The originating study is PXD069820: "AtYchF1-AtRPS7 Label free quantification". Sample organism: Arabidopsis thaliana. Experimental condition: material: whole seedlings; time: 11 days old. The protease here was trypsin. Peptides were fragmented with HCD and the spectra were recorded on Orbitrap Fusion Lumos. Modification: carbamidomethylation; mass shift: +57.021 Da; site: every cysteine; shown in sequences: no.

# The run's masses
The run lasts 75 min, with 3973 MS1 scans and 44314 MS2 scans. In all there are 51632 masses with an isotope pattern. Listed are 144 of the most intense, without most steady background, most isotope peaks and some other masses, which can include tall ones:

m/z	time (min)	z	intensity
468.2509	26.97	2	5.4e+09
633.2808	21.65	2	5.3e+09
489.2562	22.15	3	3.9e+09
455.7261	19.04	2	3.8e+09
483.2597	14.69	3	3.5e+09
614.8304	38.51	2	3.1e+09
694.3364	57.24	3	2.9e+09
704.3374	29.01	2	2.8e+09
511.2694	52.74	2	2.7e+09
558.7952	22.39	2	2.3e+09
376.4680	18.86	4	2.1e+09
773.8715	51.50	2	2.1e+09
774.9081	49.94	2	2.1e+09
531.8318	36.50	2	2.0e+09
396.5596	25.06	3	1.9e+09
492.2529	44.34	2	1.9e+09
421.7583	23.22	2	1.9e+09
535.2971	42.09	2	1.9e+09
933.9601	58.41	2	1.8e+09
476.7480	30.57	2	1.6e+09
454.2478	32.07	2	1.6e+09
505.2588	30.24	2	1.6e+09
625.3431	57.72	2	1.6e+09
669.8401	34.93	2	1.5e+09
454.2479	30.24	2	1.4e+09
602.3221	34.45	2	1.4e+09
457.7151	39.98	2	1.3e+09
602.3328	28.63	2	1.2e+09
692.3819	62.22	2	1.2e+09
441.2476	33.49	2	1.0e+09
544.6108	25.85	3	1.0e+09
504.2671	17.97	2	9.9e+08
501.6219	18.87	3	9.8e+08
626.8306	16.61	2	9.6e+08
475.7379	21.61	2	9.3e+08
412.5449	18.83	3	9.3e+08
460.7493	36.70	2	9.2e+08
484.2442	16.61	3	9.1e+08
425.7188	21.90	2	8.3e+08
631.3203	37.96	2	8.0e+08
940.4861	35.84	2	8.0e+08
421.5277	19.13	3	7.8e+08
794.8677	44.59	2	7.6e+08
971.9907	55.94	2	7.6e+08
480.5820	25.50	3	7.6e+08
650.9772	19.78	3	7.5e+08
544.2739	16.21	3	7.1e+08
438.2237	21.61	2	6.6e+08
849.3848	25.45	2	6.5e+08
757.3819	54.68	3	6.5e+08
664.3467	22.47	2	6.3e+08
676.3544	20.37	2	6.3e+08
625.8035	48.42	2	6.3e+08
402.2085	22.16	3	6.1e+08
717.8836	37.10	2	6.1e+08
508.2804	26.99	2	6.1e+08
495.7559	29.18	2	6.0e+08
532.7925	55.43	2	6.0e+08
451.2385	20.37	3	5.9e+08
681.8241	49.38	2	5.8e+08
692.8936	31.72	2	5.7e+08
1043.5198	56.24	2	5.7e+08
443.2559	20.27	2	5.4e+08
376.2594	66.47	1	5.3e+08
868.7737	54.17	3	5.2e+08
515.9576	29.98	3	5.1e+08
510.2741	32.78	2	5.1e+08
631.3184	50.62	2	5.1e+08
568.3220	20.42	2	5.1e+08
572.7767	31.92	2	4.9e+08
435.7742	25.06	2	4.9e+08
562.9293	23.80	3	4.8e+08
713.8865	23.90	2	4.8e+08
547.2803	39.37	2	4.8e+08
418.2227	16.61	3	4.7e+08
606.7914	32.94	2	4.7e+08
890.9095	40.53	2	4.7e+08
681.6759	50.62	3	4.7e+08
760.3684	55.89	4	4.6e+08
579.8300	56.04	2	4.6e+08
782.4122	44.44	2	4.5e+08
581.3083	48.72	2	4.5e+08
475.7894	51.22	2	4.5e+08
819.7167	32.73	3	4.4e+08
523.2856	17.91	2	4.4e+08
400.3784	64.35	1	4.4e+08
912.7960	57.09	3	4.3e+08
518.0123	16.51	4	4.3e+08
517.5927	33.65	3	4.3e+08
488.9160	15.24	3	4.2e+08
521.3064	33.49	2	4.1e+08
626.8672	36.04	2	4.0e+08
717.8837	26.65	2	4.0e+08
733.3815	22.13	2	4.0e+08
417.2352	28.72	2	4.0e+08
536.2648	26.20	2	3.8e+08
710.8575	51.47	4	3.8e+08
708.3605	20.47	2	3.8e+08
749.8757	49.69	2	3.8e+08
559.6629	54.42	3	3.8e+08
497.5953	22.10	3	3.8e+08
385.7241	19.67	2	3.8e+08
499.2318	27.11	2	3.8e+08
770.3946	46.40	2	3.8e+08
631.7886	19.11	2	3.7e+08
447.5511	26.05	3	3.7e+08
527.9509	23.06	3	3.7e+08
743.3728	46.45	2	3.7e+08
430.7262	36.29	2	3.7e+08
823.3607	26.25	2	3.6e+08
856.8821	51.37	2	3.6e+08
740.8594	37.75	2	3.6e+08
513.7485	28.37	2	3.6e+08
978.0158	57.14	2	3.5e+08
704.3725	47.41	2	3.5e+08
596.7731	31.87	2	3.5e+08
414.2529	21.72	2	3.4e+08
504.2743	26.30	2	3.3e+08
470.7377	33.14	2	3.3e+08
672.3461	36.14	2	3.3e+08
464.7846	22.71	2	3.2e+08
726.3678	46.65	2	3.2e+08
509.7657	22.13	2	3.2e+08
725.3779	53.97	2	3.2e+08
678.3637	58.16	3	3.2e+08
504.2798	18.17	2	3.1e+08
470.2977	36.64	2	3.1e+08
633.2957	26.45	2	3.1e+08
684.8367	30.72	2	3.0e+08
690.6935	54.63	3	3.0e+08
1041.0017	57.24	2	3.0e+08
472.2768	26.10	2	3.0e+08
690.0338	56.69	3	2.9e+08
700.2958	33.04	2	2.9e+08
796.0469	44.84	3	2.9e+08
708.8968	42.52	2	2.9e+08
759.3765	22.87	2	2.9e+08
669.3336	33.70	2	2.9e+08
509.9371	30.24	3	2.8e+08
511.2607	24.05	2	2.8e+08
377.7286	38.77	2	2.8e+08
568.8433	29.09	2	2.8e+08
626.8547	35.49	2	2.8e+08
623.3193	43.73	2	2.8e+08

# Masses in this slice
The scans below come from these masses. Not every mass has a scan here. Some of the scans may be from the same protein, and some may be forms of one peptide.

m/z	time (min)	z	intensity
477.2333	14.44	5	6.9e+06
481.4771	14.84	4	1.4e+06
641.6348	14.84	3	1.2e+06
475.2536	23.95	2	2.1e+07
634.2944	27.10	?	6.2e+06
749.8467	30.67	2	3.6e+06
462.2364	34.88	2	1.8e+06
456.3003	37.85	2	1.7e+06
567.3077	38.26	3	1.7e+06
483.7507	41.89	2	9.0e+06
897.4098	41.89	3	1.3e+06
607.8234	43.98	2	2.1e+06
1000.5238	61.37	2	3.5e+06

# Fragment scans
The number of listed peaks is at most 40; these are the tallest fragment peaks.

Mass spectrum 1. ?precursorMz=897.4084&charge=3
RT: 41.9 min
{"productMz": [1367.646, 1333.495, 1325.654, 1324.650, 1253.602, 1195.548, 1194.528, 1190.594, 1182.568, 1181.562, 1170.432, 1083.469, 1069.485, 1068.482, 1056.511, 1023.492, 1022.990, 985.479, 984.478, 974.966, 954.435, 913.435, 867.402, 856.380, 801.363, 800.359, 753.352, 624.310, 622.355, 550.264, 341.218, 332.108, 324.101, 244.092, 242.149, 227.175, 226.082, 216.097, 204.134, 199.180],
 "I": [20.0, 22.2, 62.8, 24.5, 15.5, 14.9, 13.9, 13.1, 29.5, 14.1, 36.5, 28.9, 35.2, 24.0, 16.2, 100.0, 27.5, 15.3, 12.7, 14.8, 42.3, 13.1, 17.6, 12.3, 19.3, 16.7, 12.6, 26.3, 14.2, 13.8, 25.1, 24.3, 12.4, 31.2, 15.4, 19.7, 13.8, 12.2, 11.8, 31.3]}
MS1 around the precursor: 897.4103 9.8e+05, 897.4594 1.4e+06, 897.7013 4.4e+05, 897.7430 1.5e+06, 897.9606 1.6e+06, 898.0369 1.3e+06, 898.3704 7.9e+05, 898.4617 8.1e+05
Potential peptides:
1) TDDAGGEPPEFGAAADGDADRNMILGK	60%
2) other	40%
From: Probable phosphoglucomutase, cytoplasmic 2 (At1g70730, Q9SGC1), if the peptide is right
Explained peaks: {"y2": 204.134, "y20^2+": 1022.990, "b3": 332.108}
Probably co-isolated: IINEPTAAALSYGMTNK (2+), giving b2 227.175, b3 341.218, y5 550.264, y7 800.359, y9 984.478, y13 1324.650

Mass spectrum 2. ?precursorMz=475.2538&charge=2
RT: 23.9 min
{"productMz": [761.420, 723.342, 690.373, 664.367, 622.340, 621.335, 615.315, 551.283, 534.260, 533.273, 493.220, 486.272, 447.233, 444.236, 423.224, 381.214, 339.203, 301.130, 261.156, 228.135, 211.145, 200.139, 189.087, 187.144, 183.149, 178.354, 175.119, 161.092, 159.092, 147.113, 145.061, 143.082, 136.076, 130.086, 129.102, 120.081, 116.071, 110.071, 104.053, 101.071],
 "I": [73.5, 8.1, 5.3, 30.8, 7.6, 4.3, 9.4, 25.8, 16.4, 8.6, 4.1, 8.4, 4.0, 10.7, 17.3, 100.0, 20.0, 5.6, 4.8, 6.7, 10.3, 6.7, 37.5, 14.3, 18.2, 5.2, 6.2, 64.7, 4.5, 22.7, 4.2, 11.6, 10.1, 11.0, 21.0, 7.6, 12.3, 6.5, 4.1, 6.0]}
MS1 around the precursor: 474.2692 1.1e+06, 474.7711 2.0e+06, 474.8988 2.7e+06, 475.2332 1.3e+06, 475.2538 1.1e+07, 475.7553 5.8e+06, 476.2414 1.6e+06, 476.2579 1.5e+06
Potential peptides:
1) TSPLQFEK	99%
From: Probable glutathione peroxidase 2 (GPX2, O04922)
Explained peaks: {"y1": 147.113, "y3": 423.224, "y4": 551.283, "y5": 664.367, "y6": 761.420, "y6^2+": 381.214, "b2": 189.087, "y1-18": 129.102, "y1-17": 130.086, "y4-18": 533.273, "y4-17": 534.260, "a2": 161.092, "internal PL-28": 183.149, "internal PL": 211.145, "internal PLQ": 339.203, "internal PLQF": 486.272, "internal PLQFE": 615.315, "imm(Q)": 101.071, "imm(F)": 120.081}

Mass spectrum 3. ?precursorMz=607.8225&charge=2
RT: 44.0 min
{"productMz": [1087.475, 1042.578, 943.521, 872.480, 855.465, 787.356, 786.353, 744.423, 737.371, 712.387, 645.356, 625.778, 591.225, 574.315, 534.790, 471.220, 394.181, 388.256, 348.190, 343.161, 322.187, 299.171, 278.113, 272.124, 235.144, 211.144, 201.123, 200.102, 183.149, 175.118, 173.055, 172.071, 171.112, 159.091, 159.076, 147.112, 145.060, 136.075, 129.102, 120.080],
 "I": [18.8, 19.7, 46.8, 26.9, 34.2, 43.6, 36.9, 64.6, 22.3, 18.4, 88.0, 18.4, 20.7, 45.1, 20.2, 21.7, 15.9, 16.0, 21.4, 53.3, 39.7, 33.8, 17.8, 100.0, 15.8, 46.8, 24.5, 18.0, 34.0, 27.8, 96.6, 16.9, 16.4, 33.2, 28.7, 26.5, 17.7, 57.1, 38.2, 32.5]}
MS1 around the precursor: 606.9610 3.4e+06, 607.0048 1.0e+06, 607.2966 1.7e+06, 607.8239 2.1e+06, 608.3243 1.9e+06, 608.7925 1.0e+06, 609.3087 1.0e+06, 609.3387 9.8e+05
Potential peptides:
1) (+43.01)-EVAQVAGELQK	90%
From: Probable plastid-lipid-associated protein 8, chloroplastic (PAP8, Q941D3)
Explained peaks: {"y1": 147.112, "y3": 388.256, "y5": 574.315, "y6": 645.356, "y7": 744.423, "y8": 872.480, "y9": 943.521, "y10": 1042.578, "b1": 173.055, "b2": 272.124, "b3": 343.161, "b4": 471.220, "y1-18": 129.102, "y8-17": 855.465, "a1": 145.060, "internal VA": 171.112, "internal AQ": 200.102, "internal VAQ": 299.171}

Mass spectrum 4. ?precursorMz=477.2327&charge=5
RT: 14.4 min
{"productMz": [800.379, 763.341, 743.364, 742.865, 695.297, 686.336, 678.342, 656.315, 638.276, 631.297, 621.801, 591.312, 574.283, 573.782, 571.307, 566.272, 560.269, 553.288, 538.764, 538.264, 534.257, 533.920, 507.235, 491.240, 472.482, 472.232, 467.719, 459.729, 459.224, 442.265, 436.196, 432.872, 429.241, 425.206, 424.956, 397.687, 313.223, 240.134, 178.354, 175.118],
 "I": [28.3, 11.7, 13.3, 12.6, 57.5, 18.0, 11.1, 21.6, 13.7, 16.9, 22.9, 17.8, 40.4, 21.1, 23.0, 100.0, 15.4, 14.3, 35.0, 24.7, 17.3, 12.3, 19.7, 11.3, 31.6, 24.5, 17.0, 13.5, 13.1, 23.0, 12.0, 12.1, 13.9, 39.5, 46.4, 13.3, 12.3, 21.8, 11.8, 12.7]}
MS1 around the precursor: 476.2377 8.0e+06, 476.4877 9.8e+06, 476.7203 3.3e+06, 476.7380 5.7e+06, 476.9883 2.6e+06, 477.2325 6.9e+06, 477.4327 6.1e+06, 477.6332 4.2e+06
Potential peptides: no reliable match

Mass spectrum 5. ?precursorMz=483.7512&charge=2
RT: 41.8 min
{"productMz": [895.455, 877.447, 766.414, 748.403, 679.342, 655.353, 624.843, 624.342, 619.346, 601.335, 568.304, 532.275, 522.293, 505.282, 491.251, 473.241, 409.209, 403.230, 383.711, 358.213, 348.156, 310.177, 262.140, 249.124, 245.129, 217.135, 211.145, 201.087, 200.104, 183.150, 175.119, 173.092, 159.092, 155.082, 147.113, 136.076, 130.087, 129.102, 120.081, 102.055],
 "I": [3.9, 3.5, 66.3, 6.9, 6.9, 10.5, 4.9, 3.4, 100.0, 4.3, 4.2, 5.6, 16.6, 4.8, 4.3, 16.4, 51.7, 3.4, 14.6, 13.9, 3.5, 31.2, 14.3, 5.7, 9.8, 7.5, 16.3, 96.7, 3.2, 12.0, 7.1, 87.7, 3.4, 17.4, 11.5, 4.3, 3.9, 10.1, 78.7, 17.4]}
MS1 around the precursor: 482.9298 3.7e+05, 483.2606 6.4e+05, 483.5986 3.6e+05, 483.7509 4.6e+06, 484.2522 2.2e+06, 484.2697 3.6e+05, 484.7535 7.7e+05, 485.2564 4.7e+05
Potential peptides:
1) AEFPIFDK	99%
From: Probable glutathione peroxidase 2 (GPX2, O04922) (or a close relative)
Explained peaks: {"y1": 147.113, "y2": 262.140, "y3": 409.209, "y4": 522.293, "y5": 619.346, "y5^2+": 310.177, "y6": 766.414, "y6^2+": 383.711, "y7": 895.455, "b2": 201.087, "b3": 348.156, "y1-18": 129.102, "y1-17": 130.087, "y5-18": 601.335, "y6-18": 748.403, "y7-18": 877.447, "a2": 173.092, "internal PI-28": 183.150, "internal PI": 211.145, "internal FP-28": 217.135, "internal FP": 245.129, "internal FPI": 358.213, "internal PIFD": 473.241, "internal FPIF": 505.282, "imm(E)": 102.055, "imm(F)": 120.081}
Probably co-isolated: RAQLGEIFELDR (3+), giving y1 175.119, y3 403.230, y4 532.275, b6 655.353, y5 679.342

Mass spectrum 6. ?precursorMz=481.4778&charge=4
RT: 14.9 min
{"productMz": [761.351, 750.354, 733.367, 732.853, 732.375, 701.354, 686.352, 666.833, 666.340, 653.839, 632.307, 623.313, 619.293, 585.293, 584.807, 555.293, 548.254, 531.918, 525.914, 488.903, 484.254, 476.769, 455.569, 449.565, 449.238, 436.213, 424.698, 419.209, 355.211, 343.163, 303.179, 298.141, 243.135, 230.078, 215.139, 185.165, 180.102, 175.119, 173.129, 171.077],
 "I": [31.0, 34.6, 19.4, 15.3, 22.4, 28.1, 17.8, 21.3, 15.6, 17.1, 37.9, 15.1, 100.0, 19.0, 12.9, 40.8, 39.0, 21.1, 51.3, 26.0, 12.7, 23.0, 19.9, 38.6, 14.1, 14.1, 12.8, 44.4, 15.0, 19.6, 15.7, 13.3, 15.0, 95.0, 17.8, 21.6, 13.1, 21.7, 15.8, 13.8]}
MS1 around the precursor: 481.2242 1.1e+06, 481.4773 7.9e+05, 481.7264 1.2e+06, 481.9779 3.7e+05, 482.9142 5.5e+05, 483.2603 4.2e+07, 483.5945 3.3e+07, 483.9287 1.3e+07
Potential peptides:
1) ESLESAHASHLEAEEQR	90%
From: Protein WEAK CHLOROPLAST MOVEMENT UNDER BLUE LIGHT 1 (WEB1, O48724)
Explained peaks: {"y1": 175.119, "y2": 303.179, "y5": 632.307, "y6": 761.351, "y10^2+": 585.293, "y11^3+": 436.213, "y13^2+": 732.853, "y13^3+": 488.903, "y14^3+": 531.918}

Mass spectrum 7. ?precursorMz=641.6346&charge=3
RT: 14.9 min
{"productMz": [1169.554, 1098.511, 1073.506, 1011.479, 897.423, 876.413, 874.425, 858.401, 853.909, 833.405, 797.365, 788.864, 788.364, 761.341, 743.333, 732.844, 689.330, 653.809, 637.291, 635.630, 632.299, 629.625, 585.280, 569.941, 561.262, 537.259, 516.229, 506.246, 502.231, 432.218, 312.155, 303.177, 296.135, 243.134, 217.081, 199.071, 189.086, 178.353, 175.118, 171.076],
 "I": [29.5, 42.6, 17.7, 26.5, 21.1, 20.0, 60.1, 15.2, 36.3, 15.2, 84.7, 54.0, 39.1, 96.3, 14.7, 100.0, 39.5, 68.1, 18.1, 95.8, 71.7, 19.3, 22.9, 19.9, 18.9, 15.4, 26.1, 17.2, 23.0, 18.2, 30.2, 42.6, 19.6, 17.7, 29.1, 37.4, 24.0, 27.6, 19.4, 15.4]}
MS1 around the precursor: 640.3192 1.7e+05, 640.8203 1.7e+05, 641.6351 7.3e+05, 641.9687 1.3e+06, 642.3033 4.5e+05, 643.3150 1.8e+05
Same neutral mass as scan 6, in a different charge state and at about the same time. The peaks in common include scan 6's y1, y2, y5, y6, y10^2+ and y13^2+.
Potential peptides:
1) ESLESAHASHLEAEEQR	99%
From: Protein WEAK CHLOROPLAST MOVEMENT UNDER BLUE LIGHT 1 (WEB1, O48724)
Explained peaks: {"y1": 175.118, "y2": 303.177, "y3": 432.218, "y4": 561.262, "y5": 632.299, "y6": 761.341, "y7": 874.425, "y8": 1011.479, "y8^2+": 506.246, "y9": 1098.511, "y10": 1169.554, "y10^2+": 585.280, "y11^2+": 653.809, "y12^2+": 689.330, "y13^2+": 732.844, "y14^2+": 797.365, "y15^2+": 853.909, "y16^2+": 897.423, "b2": 217.081, "y6-18": 743.333, "y14-18^2+": 788.364, "b2-18": 199.071, "b3-18": 312.155, "b10-18^2+": 516.229, "b12-18^2+": 637.291, "a2": 189.086, "p-18^3+": 635.630, "internal LE": 243.134, "internal SAH": 296.135, "y14-18^2+ isotope": 788.864}

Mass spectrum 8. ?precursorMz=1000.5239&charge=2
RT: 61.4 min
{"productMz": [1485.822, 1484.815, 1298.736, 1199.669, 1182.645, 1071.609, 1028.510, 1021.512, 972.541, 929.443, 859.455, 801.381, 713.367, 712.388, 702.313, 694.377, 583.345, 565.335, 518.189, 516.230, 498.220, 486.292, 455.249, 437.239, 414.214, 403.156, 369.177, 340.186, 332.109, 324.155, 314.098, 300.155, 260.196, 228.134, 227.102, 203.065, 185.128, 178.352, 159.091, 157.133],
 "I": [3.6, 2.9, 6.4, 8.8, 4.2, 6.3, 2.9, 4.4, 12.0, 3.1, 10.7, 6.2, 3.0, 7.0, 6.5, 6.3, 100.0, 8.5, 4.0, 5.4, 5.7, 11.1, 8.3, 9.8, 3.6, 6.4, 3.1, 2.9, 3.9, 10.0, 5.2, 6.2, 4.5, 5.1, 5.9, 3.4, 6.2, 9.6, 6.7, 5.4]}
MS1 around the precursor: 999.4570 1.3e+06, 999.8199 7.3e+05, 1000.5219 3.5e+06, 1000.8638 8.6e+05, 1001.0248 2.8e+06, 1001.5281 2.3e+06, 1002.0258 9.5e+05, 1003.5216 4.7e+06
Potential peptides:
1) ALDSEWVQVIFEPPEIK	99%
From: Probable plastid-lipid-associated protein 8, chloroplastic (PAP8, Q941D3)
Explained peaks: {"y2": 260.196, "y4": 486.292, "y5": 583.345, "y6": 712.388, "y7": 859.455, "y8": 972.541, "y9": 1071.609, "y10": 1199.669, "y11": 1298.736, "y12": 1484.815, "b2": 185.128, "b3": 300.155, "b5": 516.230, "b6": 702.313, "b7": 801.381, "b8": 929.443, "b9": 1028.510, "y5-18": 565.335, "y6-18": 694.377, "y10-17": 1182.645, "b4-18": 369.177, "b5-18": 498.220, "a2": 157.133, "internal DS": 203.065, "internal EP": 227.102, "internal VQ": 228.134, "internal DSE-18": 314.098, "internal EPP": 324.155, "internal DSE": 332.109, "internal PEI": 340.186, "internal WVQ": 414.214, "internal PPEI": 437.239, "internal DSEW": 518.189, "imm(W)": 159.091, "y12 isotope": 1485.822}

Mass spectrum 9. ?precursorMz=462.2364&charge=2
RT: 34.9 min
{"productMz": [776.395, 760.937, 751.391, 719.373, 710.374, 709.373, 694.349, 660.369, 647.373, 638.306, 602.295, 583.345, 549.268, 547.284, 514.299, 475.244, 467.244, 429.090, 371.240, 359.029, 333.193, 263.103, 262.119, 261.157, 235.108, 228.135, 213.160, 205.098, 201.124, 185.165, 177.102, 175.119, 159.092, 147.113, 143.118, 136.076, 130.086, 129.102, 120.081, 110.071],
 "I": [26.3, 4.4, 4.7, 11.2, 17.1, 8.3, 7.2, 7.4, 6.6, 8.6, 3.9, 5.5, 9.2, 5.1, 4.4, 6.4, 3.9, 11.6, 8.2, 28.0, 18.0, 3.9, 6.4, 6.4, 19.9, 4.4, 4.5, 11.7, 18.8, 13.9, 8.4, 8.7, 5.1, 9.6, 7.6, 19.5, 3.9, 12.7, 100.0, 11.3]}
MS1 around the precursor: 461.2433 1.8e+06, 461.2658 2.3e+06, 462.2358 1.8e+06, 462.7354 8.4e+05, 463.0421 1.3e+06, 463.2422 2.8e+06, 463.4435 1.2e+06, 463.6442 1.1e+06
Potential peptides:
1) FGGITDWK	99%
From: Protein WEAK CHLOROPLAST MOVEMENT UNDER BLUE LIGHT 1 (WEB1, O48724) (or a close relative)
Explained peaks: {"y1": 147.113, "y2": 333.193, "y4": 549.268, "y6": 719.373, "y7": 776.395, "b2": 205.098, "b3": 262.119, "y1-18": 129.102, "y1-17": 130.086, "a2": 177.102, "internal GGI": 228.135, "imm(F)": 120.081, "imm(W)": 159.092}

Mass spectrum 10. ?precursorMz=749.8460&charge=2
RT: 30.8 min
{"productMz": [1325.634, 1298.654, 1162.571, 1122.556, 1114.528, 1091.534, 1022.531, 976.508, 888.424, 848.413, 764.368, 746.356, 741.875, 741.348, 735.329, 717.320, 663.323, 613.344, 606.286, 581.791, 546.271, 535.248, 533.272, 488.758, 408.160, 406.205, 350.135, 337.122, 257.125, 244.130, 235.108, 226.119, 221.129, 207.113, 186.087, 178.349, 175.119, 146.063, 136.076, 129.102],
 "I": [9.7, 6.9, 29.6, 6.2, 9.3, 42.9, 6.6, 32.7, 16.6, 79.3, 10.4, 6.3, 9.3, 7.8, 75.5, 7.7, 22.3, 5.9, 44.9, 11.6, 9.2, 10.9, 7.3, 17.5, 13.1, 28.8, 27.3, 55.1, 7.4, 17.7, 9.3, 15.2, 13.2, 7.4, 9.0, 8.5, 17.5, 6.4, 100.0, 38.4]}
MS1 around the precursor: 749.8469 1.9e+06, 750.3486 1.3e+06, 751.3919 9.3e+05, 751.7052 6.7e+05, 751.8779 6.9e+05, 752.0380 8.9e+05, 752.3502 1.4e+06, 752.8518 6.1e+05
Potential peptides:
1) (+42.01)-MYADKLEAESGSR	99%
From: hypothetical protein (AXX17_At3g07080, A0A384KNS6)
Explained peaks: {"y1": 175.119, "y4": 406.205, "y5": 535.248, "y6": 606.286, "y7": 735.329, "y8": 848.413, "y9": 976.508, "y9^2+": 488.758, "y10": 1091.534, "y10^2+": 546.271, "y11": 1162.571, "y11^2+": 581.791, "y12": 1325.634, "y12^2+": 663.323, "b2": 337.122, "b3": 408.160, "b6": 764.368, "y7-18": 717.320, "b6-18": 746.356, "a1": 146.063, "internal YA-28": 207.113, "internal YA": 235.108, "internal DK": 244.130, "internal YAD": 350.135, "imm(Y)": 136.076}

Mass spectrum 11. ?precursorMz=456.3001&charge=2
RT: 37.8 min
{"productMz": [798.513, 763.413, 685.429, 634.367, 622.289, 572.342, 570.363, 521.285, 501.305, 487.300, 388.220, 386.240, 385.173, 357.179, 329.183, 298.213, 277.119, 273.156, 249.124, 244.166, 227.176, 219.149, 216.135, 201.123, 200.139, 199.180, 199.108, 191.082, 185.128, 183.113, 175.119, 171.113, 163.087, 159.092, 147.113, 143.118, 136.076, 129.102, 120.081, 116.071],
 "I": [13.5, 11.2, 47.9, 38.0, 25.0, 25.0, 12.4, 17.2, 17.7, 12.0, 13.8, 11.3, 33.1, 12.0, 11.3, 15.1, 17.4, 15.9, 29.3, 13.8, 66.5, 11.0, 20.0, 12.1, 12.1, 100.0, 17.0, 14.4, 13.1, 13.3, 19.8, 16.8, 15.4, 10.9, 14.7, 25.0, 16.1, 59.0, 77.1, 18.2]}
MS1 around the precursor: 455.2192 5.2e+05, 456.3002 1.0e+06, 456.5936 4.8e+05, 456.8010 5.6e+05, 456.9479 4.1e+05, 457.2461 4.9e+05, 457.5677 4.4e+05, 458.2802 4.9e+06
Potential peptides:
1) ILLALGSKP	99%
From: hypothetical protein (AXX17_At3g07080, A0A384KNS6)
Explained peaks: {"y1": 116.071, "y2": 244.166, "y4": 388.220, "y5": 501.305, "y6": 572.342, "y7": 685.429, "y8": 798.513, "b2": 227.176, "a2": 199.180, "internal GSK": 273.156, "internal LLA": 298.213, "internal ALGS": 329.183, "internal LGSK": 386.240}

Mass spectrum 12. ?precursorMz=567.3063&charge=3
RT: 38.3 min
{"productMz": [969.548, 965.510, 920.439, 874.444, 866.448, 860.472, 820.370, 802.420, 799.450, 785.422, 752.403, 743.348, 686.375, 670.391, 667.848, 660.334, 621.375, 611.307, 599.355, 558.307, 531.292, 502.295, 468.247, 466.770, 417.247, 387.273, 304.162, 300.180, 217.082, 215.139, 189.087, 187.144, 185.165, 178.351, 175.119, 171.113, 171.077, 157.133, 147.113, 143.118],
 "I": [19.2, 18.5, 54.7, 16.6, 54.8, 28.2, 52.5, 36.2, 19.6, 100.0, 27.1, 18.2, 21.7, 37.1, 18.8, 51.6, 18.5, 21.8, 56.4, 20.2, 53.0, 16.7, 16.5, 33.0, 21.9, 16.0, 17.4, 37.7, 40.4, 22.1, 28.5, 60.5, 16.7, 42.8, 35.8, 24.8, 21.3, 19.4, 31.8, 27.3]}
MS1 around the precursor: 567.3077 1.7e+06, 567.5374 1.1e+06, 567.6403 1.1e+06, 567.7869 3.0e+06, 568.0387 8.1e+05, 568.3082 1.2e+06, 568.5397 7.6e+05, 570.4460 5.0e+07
Potential peptides:
1) TKEMIQAIDAPDIVR	99%
From: Probable plastid-lipid-associated protein 8, chloroplastic (PAP8, Q941D3)
Explained peaks: {"y1": 175.119, "y3": 387.273, "y4": 502.295, "y5": 599.355, "y5^2+": 300.180, "y6": 670.391, "y7": 785.422, "y9": 969.548, "b7": 802.420}
Probably co-isolated: TDYGVVGVHHVGLLCENLER (4+), giving b2 217.082, y2 304.162, y3 417.247, y4 531.292, y5 660.334, y6 820.370

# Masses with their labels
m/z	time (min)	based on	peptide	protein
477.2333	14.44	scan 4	unlabelled	-
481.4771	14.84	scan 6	ESLESAHASHLEAEEQR	WEB1
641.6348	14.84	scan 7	ESLESAHASHLEAEEQR	WEB1
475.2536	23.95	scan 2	TSPLQFEK	GPX2
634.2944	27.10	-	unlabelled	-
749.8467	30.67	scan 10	(+42.01)-MYADKLEAESGSR	hypothetical protein (A0A384KNS6)
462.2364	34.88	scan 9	FGGITDWK	WEB1 (or a close relative)
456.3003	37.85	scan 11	ILLALGSKP	hypothetical protein (A0A384KNS6)
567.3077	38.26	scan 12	TKEMIQAIDAPDIVR	PAP8
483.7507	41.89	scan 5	AEFPIFDK	GPX2 (or a close relative)
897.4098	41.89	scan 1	TDDAGGEPPEFGAAADGDADRNMILGK (uncertain)	At1g70730, if the peptide is right
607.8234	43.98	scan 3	(+43.01)-EVAQVAGELQK	PAP8
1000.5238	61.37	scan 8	ALDSEWVQVIFEPPEIK	PAP8

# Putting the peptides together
- Scans 2 and 5: 2 peptides of Probable glutathione peroxidase 2 (GPX2, O04922). These scans cover residues 94-101 and 151-158 of its 169 residues. 1 of the peptides could also come from a close relative.
- Scans 3, 8 and 12: 3 peptides of Probable plastid-lipid-associated protein 8, chloroplastic (PAP8, Q941D3). These scans cover residues 92-102, 144-158 and 181-197 of its 239 residues.
- Scans 6, 7 and 9: 2 peptides of Protein WEAK CHLOROPLAST MOVEMENT UNDER BLUE LIGHT 1 (WEB1, O48724). These scans cover residues 181-188 and 355-371 of its 807 residues. 1 of the peptides could also come from a close relative.
- Scans 10 and 11: 2 peptides of hypothetical protein (AXX17_At3g07080, A0A384KNS6). These scans cover residues 1-13 and 195-203 of its 203 residues.